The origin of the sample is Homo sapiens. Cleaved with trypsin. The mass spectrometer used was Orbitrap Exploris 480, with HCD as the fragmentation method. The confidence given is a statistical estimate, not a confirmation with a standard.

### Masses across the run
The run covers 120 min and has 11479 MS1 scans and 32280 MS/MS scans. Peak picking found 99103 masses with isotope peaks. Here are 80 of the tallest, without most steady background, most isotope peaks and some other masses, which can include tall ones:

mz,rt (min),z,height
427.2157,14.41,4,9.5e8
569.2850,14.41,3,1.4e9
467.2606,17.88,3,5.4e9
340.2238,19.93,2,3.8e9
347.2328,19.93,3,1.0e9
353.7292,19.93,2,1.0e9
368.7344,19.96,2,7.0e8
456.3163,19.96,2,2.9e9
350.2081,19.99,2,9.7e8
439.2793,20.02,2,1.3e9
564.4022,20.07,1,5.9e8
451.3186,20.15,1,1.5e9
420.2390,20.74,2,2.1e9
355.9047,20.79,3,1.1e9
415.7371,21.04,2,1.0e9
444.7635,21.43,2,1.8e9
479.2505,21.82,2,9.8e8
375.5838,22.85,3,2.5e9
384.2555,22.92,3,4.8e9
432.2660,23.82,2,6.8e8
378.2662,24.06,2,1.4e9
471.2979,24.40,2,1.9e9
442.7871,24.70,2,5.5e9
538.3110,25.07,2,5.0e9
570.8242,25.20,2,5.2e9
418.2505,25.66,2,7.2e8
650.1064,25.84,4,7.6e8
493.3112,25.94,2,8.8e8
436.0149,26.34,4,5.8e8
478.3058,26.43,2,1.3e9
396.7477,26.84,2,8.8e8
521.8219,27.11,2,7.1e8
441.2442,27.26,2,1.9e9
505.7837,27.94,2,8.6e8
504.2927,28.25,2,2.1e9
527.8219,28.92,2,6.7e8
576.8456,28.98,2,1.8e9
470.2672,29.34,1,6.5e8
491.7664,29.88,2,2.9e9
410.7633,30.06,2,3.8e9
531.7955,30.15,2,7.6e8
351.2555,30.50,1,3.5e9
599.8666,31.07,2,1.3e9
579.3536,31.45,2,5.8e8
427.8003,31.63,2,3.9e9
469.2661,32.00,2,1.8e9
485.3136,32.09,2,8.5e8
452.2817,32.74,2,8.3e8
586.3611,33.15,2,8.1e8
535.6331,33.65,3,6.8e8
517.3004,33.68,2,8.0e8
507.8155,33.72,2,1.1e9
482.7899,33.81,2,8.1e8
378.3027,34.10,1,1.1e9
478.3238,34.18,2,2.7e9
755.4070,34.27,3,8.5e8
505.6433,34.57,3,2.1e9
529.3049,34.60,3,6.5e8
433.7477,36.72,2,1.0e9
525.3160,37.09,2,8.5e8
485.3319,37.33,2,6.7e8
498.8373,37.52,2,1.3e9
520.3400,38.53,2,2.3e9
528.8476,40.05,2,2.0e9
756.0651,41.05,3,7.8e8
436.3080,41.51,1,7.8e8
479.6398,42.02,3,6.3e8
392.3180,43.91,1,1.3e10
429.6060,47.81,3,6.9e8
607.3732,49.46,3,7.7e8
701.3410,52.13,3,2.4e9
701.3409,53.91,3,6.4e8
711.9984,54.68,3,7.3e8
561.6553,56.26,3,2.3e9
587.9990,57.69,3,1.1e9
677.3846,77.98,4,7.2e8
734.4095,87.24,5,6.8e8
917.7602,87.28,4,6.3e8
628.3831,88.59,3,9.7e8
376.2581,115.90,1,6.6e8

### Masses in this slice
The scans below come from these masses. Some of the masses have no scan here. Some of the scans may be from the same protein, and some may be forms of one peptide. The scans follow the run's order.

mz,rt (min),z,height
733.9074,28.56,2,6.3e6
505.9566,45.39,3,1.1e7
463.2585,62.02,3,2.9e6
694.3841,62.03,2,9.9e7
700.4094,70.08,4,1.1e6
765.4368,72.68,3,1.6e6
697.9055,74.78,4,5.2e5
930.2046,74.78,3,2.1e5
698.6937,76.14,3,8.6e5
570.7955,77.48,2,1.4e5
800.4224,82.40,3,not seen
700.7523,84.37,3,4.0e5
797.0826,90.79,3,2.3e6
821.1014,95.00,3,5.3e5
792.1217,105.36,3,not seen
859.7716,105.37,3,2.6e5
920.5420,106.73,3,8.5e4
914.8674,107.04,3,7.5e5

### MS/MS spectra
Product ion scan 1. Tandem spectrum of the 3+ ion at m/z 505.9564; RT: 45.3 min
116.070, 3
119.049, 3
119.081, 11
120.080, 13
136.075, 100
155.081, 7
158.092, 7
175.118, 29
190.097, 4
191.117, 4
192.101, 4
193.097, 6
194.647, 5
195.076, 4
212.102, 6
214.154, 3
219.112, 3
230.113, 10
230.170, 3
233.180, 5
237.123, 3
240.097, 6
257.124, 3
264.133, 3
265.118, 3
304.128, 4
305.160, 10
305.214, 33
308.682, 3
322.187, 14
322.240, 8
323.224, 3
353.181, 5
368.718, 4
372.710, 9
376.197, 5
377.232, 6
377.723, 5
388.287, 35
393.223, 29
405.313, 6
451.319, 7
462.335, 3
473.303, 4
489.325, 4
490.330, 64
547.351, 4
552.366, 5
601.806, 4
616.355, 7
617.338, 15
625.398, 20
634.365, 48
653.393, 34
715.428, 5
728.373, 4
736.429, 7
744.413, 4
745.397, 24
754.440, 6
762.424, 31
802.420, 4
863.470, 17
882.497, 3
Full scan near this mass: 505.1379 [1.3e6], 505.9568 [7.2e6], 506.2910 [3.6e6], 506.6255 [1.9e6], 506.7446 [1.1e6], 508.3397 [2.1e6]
Fragment assignments: y1+ +R (175.118), y2+ +F (322.187), y3+ +A (393.223), y5+ +QL (634.365), y6+ +Q (762.424), y7+ +T (863.470), b2+ +K(+304.21)G (490.330), b3+ +Y (653.393), b4+ +T (754.440), b4++ (377.723), b5+ +Q (882.497), y1-NH3+ (158.092), y2-NH3+ (305.160), y3-NH3+ (376.197), y5-NH3+ (617.338), y6-NH3+ (745.397), b2-NH3+ (473.303), b4-H2O+ (736.429), b4-H2O++ (368.718), a1+ (405.313), a2+ (462.335), a3+ (625.398), int(AF-CO) (191.117), int(TQ-H2O) (212.102), int(AF) (219.112), int(TQ) (230.113), int(YT-CO) (237.123), int(QQ) (257.124), int(YT) (265.118), imm(F) (120.080), imm(Y) (136.075), tag ion (305.214)
Assignment: K(+304.21)GYTQQLAFR
ID confidence: leaning
Lower-ranked matches: (+304.21)-KGYTQQLAFR (doubtful)
Too few site-determining ions to place the modification firmly.

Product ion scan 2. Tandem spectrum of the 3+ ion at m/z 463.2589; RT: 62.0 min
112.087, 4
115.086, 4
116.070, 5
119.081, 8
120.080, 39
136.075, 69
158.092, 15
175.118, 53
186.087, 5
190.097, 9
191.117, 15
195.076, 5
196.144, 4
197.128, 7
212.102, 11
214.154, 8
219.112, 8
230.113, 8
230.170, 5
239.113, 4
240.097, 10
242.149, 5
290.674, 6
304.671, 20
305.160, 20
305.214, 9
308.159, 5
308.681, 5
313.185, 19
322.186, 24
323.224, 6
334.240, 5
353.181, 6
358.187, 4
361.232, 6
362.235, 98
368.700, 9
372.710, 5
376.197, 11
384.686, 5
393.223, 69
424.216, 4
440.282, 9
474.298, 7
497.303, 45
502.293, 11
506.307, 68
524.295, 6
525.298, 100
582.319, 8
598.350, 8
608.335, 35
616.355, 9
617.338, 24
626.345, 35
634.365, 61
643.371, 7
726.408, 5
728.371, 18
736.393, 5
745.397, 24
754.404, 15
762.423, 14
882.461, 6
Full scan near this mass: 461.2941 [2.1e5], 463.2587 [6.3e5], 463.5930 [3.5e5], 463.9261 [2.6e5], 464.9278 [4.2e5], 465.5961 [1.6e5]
Fragment assignments: y1+ +R (175.118), y2+ +F (322.186), y3+ +A (393.223), y4+ +L (506.307), y5+ +Q (634.365), y6+ +Q (762.423), b1+ +(+304.21)-G (362.235), b2+ +Y (525.298), b3+ +T (626.345), b4+ +Q (754.404), b5+ +Q (882.461), y1-NH3+ (158.092), y2-NH3+ (305.160), y3-NH3+ (376.197), y5-NH3+ (617.338), y6-NH3+ (745.397), b3-H2O+ (608.335), b4-H2O+ (736.393), a1+ (334.240), a2+ (497.303), a3+ (598.350), a4+ (726.408), int(AF-CO) (191.117), int(TQ-H2O) (212.102), int(QL-CO) (214.154), int(AF) (219.112), int(TQ) (230.113), int(QL) (242.149), int(QLA) (313.185), imm(R-NH3) (112.087), imm(F) (120.080), imm(Y) (136.075), tag ion (305.214)
Assignment: (+304.21)-GYTQQLAFR
ID confidence: confident

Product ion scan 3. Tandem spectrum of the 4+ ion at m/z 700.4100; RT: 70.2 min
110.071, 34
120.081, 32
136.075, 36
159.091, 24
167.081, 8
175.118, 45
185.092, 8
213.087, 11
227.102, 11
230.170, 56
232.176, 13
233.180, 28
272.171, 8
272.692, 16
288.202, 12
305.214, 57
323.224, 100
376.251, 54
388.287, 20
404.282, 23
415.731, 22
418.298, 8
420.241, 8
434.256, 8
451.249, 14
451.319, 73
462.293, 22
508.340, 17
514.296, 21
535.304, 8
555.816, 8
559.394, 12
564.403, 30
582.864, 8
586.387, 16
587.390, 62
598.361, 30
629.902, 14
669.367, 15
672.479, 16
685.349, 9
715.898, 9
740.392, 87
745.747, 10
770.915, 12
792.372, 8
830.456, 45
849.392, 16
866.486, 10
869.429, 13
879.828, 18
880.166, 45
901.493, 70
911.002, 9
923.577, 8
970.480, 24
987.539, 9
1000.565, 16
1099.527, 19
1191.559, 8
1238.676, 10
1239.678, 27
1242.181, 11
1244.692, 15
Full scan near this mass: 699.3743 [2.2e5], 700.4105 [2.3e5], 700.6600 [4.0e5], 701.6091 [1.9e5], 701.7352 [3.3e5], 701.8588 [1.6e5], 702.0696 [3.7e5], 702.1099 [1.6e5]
Fragment assignments: y1+ +K(+304.21) (451.319), y2+ +L (564.403), y5++ +K(+304.21)FD (629.902), b1+ +(+304.21)-A (376.251), b3+ +K(+304.21)D (923.577), b3++ (462.293), b5++ +QL (582.864), b8++ +TC(+57.02)N(+0.98) (770.915), b11+++ +K(+304.21)FD (745.747), imm(F) (120.081), tag ion (305.214)
Assignment: (+304.21)-AK(+304.21)DQLTC(+57.02)N(+0.98)K(+304.21)FDLK(+304.21)
ID confidence: fairly confident

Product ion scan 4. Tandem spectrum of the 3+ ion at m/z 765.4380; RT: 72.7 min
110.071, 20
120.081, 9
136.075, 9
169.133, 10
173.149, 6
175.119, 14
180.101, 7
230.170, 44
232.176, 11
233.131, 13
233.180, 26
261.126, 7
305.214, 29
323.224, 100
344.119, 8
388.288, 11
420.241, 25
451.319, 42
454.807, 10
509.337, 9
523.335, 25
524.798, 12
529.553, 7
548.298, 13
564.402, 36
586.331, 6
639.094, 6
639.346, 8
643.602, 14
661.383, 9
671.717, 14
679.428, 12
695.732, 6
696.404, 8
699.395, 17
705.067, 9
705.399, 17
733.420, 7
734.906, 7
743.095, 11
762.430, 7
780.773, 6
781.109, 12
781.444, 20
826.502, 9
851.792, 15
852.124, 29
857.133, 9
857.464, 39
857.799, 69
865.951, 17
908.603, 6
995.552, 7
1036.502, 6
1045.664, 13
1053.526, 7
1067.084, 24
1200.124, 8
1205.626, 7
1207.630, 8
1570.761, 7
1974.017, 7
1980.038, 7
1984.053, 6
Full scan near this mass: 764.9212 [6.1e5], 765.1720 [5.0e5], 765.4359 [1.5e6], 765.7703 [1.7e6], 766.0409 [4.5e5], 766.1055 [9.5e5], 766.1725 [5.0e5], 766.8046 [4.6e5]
Fragment assignments: y1+ +K(+304.21) (451.319), y2+ +L (564.402), y3+ +D (679.428), y4+ +F (826.502), b1+ +(+304.21)-D (420.241), b2+ +Q (548.298), b3+ +L (661.383), b4+ +T (762.430), b6+ +C(+57.02)N (1036.502), b7++ +K(+304.21) (734.906), b9++ +FD (865.951), imm(F) (120.081), tag ion (305.214)
Assignment: (+304.21)-DQLTC(+57.02)NK(+304.21)FDLK(+304.21)
ID confidence: confident

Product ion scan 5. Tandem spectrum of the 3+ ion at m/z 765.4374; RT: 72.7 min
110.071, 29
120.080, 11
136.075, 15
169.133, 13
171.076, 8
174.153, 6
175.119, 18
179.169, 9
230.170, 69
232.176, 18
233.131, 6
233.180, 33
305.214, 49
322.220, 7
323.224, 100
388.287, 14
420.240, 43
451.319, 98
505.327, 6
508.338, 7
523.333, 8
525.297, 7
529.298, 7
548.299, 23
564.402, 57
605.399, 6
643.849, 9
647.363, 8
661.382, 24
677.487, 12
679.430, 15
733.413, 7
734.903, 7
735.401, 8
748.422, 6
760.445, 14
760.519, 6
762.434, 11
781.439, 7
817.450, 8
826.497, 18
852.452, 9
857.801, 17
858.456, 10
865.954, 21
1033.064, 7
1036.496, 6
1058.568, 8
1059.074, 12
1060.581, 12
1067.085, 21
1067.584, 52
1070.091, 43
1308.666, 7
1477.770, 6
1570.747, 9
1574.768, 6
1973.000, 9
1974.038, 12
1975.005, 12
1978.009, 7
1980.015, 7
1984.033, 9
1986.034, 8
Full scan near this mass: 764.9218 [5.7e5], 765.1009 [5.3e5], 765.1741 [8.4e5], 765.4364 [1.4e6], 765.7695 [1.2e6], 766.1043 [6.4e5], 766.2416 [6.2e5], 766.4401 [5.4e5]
Same precursor as scan 4 and at about the same time. Shared peaks include that scan's b4+, b6+, b7++, b9++, y1+, y2+, y3+ and y4+.
Fragment assignments: y1+ +K(+304.21) (451.319), y2+ +L (564.402), y3+ +D (679.430), y4+ +F (826.497), b1+ +(+304.21)-D (420.240), b2+ +Q (548.299), b3+ +L (661.382), b4+ +T (762.434), b6+ +C(+57.02)N (1036.496), b7++ +K(+304.21) (734.903), b9++ +FD (865.954), imm(F) (120.080), tag ion (305.214), b7++ isotope (735.401)
Assignment: (+304.21)-DQLTC(+57.02)NK(+304.21)FDLK(+304.21)
ID confidence: confident

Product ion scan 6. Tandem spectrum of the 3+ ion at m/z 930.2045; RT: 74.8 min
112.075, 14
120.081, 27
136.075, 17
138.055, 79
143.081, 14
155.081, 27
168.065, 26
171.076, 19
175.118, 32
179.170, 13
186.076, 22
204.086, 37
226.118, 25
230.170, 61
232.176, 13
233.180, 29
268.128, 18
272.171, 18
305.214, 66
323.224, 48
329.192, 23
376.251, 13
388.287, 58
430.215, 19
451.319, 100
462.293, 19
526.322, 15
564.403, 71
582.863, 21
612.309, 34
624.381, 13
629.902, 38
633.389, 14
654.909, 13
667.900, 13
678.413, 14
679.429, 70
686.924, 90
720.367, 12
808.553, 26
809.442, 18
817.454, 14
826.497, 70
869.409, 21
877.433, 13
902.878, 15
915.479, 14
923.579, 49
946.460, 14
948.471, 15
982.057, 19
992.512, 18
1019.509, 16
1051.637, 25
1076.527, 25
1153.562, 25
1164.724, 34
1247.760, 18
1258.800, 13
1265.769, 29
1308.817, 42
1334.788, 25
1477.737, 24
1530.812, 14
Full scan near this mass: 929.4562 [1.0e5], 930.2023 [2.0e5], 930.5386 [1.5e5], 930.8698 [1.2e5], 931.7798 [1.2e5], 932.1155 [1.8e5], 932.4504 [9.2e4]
Against scan 3, this peptide measures about 10.02 Da lighter. Recurring here: that scan's b1+, b3+, b3++, b5++, y1+, y2+ and y5++.
Fragment assignments: y1+ +K(+304.21) (451.319), y2+ +L (564.403), y3+ +D (679.429), y4+ +F (826.497), y5+ +K(+304.21) (1258.800), y5++ (629.902), y6++ +N (686.924), b1+ +(+304.21)-A (376.251), b2+ +K(+304.21) (808.553), b3+ +D (923.579), b3++ (462.293), b4+ +Q (1051.637), b4++ (526.322), b5+ +L (1164.724), b5++ (582.863), b6+ +T (1265.769), b6++ (633.389), b8+ +C(+47.98)N (1530.812), b9++ +K(+304.21) (982.057), y6-NH3++ (678.413), b6-H2O+ (1247.760), b6-H2O++ (624.381), int(NK(+304.21)FD) (809.442), imm(F) (120.081), tag ion (305.214)
Assignment: (+304.21)-AK(+304.21)DQLTC(+47.98)NK(+304.21)FDLK(+304.21)
ID confidence: fairly confident

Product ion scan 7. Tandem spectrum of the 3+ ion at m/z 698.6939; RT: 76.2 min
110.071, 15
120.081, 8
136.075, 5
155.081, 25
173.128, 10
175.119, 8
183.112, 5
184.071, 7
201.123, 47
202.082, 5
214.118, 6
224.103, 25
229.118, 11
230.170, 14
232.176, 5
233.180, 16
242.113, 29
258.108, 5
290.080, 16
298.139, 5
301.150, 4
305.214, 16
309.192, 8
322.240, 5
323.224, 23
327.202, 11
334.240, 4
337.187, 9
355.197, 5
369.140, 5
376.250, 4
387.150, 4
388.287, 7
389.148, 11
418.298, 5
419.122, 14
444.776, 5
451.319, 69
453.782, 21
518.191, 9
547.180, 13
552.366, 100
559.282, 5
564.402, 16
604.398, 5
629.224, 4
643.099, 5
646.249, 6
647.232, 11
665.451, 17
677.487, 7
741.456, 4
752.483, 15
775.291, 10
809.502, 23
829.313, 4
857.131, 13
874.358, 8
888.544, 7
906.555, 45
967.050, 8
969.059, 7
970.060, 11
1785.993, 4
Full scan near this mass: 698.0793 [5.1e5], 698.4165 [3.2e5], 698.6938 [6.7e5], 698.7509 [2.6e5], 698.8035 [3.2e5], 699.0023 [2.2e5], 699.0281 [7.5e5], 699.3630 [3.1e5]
Fragment assignments: y1+ +K(+304.21) (451.319), y2+ +T (552.366), y3+ +I (665.451), y4+ +S (752.483), y5+ +G (809.502), y6+ +P (906.555), y6++ (453.782), b2+ +DI (229.118), b3+ +C(+57.02) (389.148), b4+ +E (518.191), b5+ +E (647.232), b6+ +Q (775.291), b7+ +V (874.358), y6-H2O+ (888.544), y6-H2O++ (444.776), b5-H2O+ (629.224), a2+ (201.123), int(PG) (155.081), int(NS-H2O) (184.071), int(NS) (202.082), int(VN) (214.118), int(PGS-H2O) (224.103), int(PGS) (242.113), int(EQ) (258.108), int(C(+57.02)E) (290.080), int(VNS) (301.150), int(SLPG) (355.197), int(EEQ-H2O) (369.140), int(EEQ) (387.150), int(C(+57.02)EE) (419.122), int(C(+57.02)EEQ) (547.180), tag ion (305.214)
Assignment: DIC(+57.02)EEQVNSLPGSITK(+304.21)
ID confidence: confident

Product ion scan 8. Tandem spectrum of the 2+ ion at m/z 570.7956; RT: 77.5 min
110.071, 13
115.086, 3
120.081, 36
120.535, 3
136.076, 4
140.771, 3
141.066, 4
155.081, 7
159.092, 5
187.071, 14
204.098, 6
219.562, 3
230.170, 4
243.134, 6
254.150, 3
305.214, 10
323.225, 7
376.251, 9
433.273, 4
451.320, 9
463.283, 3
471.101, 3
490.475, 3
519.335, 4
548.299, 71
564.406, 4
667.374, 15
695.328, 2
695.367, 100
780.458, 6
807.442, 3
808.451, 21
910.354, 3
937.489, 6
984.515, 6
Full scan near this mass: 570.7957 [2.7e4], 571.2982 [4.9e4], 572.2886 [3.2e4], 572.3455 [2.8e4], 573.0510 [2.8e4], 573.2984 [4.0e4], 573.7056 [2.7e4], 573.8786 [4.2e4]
Fragment assignments: y2+ +AN (204.098), b1+ +(+304.21)-A (376.251), b2+ +G (433.273), b3+ +D (548.299), b4+ +F (695.367), b5+ +L (808.451), b6+ +E (937.489), y2-NH3+ (187.071), a4+ (667.374), a5+ (780.458), int(LE) (243.134), imm(F) (120.081), tag ion (305.214)
Assignment: (+304.21)-AGDFLEAN
ID confidence: confident

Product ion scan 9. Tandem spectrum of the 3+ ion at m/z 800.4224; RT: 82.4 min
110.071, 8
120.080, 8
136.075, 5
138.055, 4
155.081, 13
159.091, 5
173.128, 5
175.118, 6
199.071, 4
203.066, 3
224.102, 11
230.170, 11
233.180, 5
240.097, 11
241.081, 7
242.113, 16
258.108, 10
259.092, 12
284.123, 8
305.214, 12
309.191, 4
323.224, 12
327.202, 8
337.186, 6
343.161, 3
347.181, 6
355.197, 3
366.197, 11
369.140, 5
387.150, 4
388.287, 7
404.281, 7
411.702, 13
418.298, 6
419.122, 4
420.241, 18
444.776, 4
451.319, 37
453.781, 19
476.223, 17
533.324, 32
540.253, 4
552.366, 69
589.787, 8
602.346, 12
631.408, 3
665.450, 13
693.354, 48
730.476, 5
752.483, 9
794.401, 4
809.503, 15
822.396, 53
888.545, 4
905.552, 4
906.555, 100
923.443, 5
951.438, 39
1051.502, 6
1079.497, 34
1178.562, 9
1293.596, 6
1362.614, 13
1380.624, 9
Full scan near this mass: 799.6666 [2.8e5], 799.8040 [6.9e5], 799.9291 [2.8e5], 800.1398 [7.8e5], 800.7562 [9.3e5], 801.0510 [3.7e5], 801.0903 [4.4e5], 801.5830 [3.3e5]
Relative to scan 7, the neutral mass is about 305.19 Da heavier. The peaks in common include that scan's y1+, y2+, y3+, y4+, y5+, y6+ and y6++.
Fragment assignments: y1+ +K(+304.21) (451.319), y2+ +T (552.366), y3+ +I (665.450), y4+ +S (752.483), y5+ +G (809.503), y6+ +P (906.555), y6++ (453.781), b1+ +(+304.21)-D (420.241), b2+ +I (533.324), b3+ +C(+57.02) (693.354), b4+ +E (822.396), b5+ +E (951.438), b6+ +Q (1079.497), b7+ +V (1178.562), b8+ +N(+0.98) (1293.596), b9+ +S (1380.624), y6-H2O+ (888.545), y6-H2O++ (444.776), y9-H2O++ (602.346), b9-H2O+ (1362.614), a4+ (794.401), a5+ (923.443), a6+ (1051.502), int(PG) (155.081), int(N(+0.98)S) (203.066), int(PGS-H2O) (224.102), int(EQ-H2O) (240.097), int(EE-H2O) (241.081), int(PGS) (242.113), int(EQ) (258.108), int(EE) (259.092), int(QVN(+0.98)) (343.161), int(SLPG) (355.197), int(EEQ-H2O) (369.140), int(EEQ) (387.150), int(C(+57.02)EE) (419.122), tag ion (305.214)
Assignment: (+304.21)-DIC(+57.02)EEQVN(+0.98)SLPGSITK(+304.21)
ID confidence: confident

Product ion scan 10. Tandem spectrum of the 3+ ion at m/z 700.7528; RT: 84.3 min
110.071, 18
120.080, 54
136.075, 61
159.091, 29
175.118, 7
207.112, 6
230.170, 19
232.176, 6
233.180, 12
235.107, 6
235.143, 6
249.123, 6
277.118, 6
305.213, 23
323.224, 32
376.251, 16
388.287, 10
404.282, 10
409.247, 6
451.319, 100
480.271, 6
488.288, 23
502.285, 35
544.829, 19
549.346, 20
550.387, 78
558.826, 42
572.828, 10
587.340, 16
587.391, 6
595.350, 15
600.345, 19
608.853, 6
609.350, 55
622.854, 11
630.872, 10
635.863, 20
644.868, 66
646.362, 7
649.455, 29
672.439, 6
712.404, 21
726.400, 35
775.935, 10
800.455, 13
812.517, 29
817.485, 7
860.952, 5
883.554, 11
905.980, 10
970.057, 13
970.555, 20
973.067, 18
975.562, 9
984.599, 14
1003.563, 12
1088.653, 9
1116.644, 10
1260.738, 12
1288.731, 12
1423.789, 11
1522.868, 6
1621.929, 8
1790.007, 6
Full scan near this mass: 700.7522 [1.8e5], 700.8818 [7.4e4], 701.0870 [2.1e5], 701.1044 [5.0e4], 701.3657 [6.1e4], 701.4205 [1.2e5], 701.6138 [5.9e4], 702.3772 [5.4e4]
Fragment assignments: y1+ +K(+304.21) (451.319), y2+ +V (550.387), y3+ +V (649.455), y4+ +Y (812.517), y5+ +A (883.554), y6+ +T (984.599), y7++ +L (549.346), b5+ (817.485), b5++ (409.247), b6+ +W (1003.563), b6++ (502.285), b7+ +L (1116.644), b7++ (558.826), b8++ +T (609.350), b9+ +A (1288.731), b9++ (644.868), b10++ +Y (726.400), b11++ +V (775.935), y12-H2O+ (1621.929), b5-NH3+ (800.455), b8-H2O++ (600.345), b9-H2O++ (635.863), a6+ (975.562), a7+ (1088.653), a9+ (1260.738), int(AY-CO) (207.112), int(AY) (235.107), imm(Y) (136.075), imm(W) (159.091), tag ion (305.213)
Assignment: (+304.21)-RAPSTWLTAYVVK(+304.21)
ID confidence: confident

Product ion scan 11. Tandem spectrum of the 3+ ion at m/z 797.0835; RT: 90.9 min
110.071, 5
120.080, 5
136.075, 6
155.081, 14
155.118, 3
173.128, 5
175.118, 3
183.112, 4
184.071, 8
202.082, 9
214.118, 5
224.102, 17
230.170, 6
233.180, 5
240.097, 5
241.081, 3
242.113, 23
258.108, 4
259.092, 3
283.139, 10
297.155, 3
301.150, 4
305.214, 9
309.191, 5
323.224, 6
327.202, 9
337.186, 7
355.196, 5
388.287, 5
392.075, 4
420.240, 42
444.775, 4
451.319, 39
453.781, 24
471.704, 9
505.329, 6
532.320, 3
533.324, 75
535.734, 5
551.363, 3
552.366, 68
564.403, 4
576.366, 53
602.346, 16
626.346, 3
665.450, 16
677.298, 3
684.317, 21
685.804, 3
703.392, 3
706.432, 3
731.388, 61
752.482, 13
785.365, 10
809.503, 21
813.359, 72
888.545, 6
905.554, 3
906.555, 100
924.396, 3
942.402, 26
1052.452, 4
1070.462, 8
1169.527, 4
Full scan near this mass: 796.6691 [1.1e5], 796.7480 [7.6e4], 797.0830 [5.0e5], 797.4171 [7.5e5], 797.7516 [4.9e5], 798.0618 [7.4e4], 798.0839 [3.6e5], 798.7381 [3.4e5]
Against scan 7, the neutral mass is about 295.17 Da heavier. Shared peaks include scan 7's y1+, y2+, y3+, y4+, y5+, y6+ and y6++. Moved by the same mass: that scan's b3+ to 684.317, b4+ to 813.359, b5+ to 942.402, b6+ to 1070.462, b7+ to 1169.527.
Fragment assignments: y1+ +K(+304.21) (451.319), y2+ +T (552.366), y3+ +I (665.450), y4+ +S (752.482), y5+ +G (809.503), y6+ +P (906.555), y6++ (453.781), b1+ +(+304.21)-D (420.240), b2+ +I (533.324), b3+ +C(+47.98) (684.317), b4+ +E (813.359), b5+ +E (942.402), b6+ +Q (1070.462), b7+ +V (1169.527), y6-H2O+ (888.545), y6-H2O++ (444.775), y9-NH3++ (602.346), b5-H2O+ (924.396), b6-H2O+ (1052.452), a2+ (505.329), a4+ (785.365), int(PG) (155.081), int(NS-H2O) (184.071), int(NS) (202.082), int(VN) (214.118), int(PGS-H2O) (224.102), int(EQ-H2O) (240.097), int(EE-H2O) (241.081), int(PGS) (242.113), int(EQ) (258.108), int(EE) (259.092), int(VNS-H2O) (283.139), int(VNS) (301.150), int(SLPG) (355.196), tag ion (305.214)
Assignment: (+304.21)-DIC(+47.98)EEQVNSLPGSITK(+304.21)
ID confidence: fairly confident

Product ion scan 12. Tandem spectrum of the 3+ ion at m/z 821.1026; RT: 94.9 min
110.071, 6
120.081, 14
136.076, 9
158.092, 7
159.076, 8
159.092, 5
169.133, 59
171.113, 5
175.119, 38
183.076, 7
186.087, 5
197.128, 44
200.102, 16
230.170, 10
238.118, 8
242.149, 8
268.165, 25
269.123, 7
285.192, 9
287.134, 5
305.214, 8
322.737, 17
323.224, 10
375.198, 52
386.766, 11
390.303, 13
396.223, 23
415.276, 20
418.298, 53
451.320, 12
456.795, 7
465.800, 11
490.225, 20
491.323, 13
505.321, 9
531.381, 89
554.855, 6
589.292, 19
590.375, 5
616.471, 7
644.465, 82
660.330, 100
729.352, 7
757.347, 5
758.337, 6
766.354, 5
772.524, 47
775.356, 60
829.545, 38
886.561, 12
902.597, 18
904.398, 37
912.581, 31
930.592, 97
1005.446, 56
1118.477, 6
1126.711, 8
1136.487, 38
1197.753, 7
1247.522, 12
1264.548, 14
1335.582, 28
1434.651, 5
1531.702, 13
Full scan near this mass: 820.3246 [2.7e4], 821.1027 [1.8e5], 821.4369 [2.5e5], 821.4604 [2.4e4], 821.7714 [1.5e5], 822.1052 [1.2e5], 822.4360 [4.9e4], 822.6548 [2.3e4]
Fragment assignments: y1+ +R (175.119), y3+ +AE (375.198), y4+ +D (490.225), y5+ +V (589.292), y6+ +A (660.330), y7+ +D (775.356), y8+ +E (904.398), y9+ +T (1005.446), y10+ +M (1136.487), y11+ +Q (1264.548), y12+ +A (1335.582), y13+ +V (1434.651), y14+ +P (1531.702), y14++ (766.354), b1+ +(+304.21)-I (418.298), b2+ +L (531.381), b3+ +L (644.465), b4+ +Q (772.524), b5+ +G (829.545), b6+ +T (930.592), b8+ +PV (1126.711), b9+ +A (1197.753), y1-NH3+ (158.092), y2-NH3+ (287.134), y7-H2O+ (757.347), y7-NH3+ (758.337), y10-H2O+ (1118.477), y11-NH3+ (1247.522), b6-H2O+ (912.581), a1+ (390.303), a3+ (616.471), a6+ (902.597), int(GT) (159.076), int(PV-CO) (169.133), int(VA) (171.113), int(QG) (186.087), int(PV) (197.128), int(AQ) (200.102), int(LQ) (242.149), int(PVA) (268.165), int(PVAQ) (396.223), tag ion (305.214)
Assignment: (+304.21)-ILLQGTPVAQMTEDAVDAER
ID confidence: confident

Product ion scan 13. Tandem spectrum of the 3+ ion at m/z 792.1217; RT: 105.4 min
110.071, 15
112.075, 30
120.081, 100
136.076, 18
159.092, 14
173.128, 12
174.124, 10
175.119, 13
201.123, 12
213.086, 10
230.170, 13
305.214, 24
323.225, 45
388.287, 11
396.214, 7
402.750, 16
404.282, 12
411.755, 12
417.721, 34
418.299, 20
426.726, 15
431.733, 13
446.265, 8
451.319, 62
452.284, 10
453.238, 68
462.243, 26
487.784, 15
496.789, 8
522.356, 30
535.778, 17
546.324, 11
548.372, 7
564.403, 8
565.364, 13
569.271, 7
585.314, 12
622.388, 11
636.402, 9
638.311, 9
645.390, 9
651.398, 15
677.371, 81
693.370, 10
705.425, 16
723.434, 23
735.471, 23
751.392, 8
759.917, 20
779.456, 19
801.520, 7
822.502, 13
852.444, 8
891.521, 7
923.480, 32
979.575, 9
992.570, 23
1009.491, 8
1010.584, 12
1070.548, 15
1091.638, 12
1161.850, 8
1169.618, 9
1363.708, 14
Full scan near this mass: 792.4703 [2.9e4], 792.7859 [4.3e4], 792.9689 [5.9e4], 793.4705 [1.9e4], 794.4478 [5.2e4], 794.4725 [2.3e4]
Fragment assignments: y1+ +K(+304.21) (451.319), y2+ +A (522.356), y3+ +E (651.398), y4+ +Q (779.456), y6+ +SL (979.575), b3+ +(+304.21)-DM(+15.99)A (638.311), b4+ +L (751.392), b5+ +T (852.444), b6+ +A (923.480), b7+ +F (1070.548), b8+ +V (1169.618), imm(F) (120.081), tag ion (305.214)
Assignment: (+304.21)-DM(+15.99)ALTAFVLISLQEAK(+304.21)
ID confidence: confident

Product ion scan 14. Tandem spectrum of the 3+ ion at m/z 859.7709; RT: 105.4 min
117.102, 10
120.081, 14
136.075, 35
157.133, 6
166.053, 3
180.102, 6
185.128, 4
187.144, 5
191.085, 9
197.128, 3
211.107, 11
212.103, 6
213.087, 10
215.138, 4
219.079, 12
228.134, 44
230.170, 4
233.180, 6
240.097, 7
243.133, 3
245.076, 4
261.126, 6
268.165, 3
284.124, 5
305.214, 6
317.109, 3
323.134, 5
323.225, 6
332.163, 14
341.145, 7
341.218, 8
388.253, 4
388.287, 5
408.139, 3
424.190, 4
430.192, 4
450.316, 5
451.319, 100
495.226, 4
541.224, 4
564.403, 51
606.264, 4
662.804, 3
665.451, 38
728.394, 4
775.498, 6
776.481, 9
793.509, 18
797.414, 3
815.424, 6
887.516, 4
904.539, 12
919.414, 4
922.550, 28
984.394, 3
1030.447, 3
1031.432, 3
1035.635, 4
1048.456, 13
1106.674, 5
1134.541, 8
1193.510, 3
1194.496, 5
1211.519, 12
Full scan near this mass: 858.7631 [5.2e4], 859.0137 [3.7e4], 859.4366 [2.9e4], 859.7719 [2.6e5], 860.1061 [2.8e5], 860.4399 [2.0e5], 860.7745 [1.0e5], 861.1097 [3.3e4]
Fragment assignments: y1+ +K(+304.21) (451.319), y2+ +I (564.403), y3+ +T (665.451), y4+ +Q (793.509), y5+ +E (922.550), y6+ +I (1035.635), y7+ +A (1106.674), b2+ +VQ (228.134), b3+ +L (341.218), b8+ (919.414), b9+ +E (1048.456), b10+ +Y (1211.519), y4-H2O+ (775.498), y4-NH3+ (776.481), y4-H2O++ (388.253), y5-H2O+ (904.539), b2-NH3+ (211.107), b9-H2O+ (1030.447), b9-NH3+ (1031.432), b10-H2O+ (1193.510), b10-NH3+ (1194.496), int(AI-CO) (157.133), int(AI) (185.128), int(TI-CO) (187.144), int(M(+15.99)A-CO) (191.085), int(TI-H2O) (197.128), int(TI) (215.138), int(M(+15.99)A) (219.079), int(IE) (243.133), int(DE) (245.076), int(IM(+15.99)) (261.126), int(SND) (317.109), int(IM(+15.99)A) (332.163), int(DEY) (408.139), int(YIM(+15.99)) (424.190), int(LSND) (430.192), int(YIM(+15.99)A) (495.226), imm(F) (120.081), imm(Y) (136.075), tag ion (305.214)
Assignment: VQLSNDFDEYIM(+15.99)AIEQTIK(+304.21)
ID confidence: confident

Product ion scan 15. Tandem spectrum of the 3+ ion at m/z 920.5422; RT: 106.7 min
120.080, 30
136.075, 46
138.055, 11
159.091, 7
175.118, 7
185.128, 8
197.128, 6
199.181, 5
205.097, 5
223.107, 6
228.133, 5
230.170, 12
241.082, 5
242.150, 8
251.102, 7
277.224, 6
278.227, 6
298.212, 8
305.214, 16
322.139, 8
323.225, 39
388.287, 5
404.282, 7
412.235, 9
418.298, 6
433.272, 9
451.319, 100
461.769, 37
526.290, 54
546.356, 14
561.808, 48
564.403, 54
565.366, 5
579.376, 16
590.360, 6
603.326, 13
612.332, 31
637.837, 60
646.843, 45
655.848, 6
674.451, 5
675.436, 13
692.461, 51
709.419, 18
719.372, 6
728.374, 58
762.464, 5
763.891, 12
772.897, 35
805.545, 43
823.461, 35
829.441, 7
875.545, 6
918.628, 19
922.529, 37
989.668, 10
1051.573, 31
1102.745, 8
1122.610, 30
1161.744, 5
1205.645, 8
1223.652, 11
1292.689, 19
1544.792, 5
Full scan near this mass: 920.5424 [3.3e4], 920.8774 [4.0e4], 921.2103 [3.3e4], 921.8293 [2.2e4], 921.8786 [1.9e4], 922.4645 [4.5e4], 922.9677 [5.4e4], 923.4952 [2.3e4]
Fragment assignments: y1+ +K(+304.21) (451.319), y2+ +L (564.403), y3+ +Q (692.461), y4+ +L (805.545), y5+ +L (918.628), y6+ +A (989.668), y7+ +L (1102.745), b1+ +(+304.21)-Q (433.272), b2+ +L (546.356), b3+ +Y (709.419), b4+ +N (823.461), b5+ +V (922.529), b6+ +E (1051.573), b7+ +A (1122.610), b8+ +T (1223.652), b11+ +SYA (1544.792), y3-H2O+ (674.451), y3-NH3+ (675.436), b8-H2O+ (1205.645), b9-H2O+ (1292.689), int(AL) (185.128), int(SY-CO) (223.107), int(LQ) (242.150), int(SY) (251.102), int(ALL) (298.212), int(SYA) (322.139), imm(Y) (136.075), tag ion (305.214)
Assignment: (+304.21)-QLYNVEATSYALLALLQLK(+304.21)
ID confidence: confident

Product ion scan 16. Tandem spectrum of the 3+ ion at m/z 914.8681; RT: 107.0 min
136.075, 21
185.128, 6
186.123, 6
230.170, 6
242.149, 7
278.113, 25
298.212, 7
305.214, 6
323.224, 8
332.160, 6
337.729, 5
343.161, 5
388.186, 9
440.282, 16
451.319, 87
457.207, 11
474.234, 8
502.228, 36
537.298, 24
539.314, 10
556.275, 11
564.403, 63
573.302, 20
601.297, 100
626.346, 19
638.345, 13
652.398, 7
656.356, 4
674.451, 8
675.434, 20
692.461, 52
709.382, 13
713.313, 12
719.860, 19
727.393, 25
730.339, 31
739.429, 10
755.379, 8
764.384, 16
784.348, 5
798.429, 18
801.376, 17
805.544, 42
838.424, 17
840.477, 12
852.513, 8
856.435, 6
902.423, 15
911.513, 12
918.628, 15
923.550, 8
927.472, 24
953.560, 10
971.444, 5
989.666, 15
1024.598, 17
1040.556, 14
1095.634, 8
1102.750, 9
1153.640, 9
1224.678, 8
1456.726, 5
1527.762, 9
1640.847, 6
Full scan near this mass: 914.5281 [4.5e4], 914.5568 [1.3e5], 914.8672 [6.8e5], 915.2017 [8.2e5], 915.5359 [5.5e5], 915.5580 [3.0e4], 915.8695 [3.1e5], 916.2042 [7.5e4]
Fragment assignments: y1+ +K(+304.21) (451.319), y2+ +L (564.403), y3+ +Q (692.461), y4+ +L (805.544), y5+ +L (918.628), y6+ +A (989.666), y7+ +L (1102.750), b10+ (1456.726), b11+ +A (1527.762), b12+ +L (1640.847), y3-H2O+ (674.451), y3-NH3+ (675.434), int(ALL) (298.212), int(NVE) (343.161), imm(Y) (136.075), tag ion (305.214)
Assignment: (+304.21)-Q(-17.03)LYNVEATSYALLALLQLK(+304.21)
ID confidence: doubtful
Lower-ranked matches: (+304.21)-QLYN(-17.03)VEATSYALLALLQLK(+304.21) (doubtful)
Too few site-determining ions to place the modification firmly.

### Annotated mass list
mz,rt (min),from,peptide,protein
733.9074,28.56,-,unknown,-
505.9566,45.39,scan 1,K(+304.21)GYTQQLAFR (site uncertain),C3
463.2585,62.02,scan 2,(+304.21)-GYTQQLAFR,C3
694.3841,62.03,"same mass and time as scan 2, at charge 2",(+304.21)-GYTQQLAFR,C3
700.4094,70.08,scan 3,(+304.21)-AK(+304.21)DQLTC(+57.02)N(+0.98)K(+304.21)FDLK(+304.21),C3
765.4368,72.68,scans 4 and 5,(+304.21)-DQLTC(+57.02)NK(+304.21)FDLK(+304.21),C3
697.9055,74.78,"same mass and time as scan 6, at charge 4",(+304.21)-AK(+304.21)DQLTC(+47.98)NK(+304.21)FDLK(+304.21),C3
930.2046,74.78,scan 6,(+304.21)-AK(+304.21)DQLTC(+47.98)NK(+304.21)FDLK(+304.21),C3
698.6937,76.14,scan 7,DIC(+57.02)EEQVNSLPGSITK(+304.21),C3
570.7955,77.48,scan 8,(+304.21)-AGDFLEAN,C3
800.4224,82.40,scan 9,(+304.21)-DIC(+57.02)EEQVN(+0.98)SLPGSITK(+304.21),C3
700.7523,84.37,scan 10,(+304.21)-RAPSTWLTAYVVK(+304.21),C3
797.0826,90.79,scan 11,(+304.21)-DIC(+47.98)EEQVNSLPGSITK(+304.21),C3
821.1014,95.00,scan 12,(+304.21)-ILLQGTPVAQMTEDAVDAER,C3
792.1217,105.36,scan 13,(+304.21)-DM(+15.99)ALTAFVLISLQEAK(+304.21),C3
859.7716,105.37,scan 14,VQLSNDFDEYIM(+15.99)AIEQTIK(+304.21),C3
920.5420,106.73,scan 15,(+304.21)-QLYNVEATSYALLALLQLK(+304.21),C3
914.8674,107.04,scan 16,(+304.21)-Q(-17.03)LYNVEATSYALLALLQLK(+304.21) (only a guess),"C3, if the peptide is right"

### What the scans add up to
- Scans 1, 2, 3, 4, 5, 6, 7, 8, 9, 10, 11, 12, 13, 14 and 15: 11 peptides of Complement C3 (C3, P01024). These scans cover residues 980-999, 1051-1060, 1072-1084, 1140-1179, 1226-1244, 1352-1364 and 1552-1570 of its 1663 residues. Scan 16 may belong here too.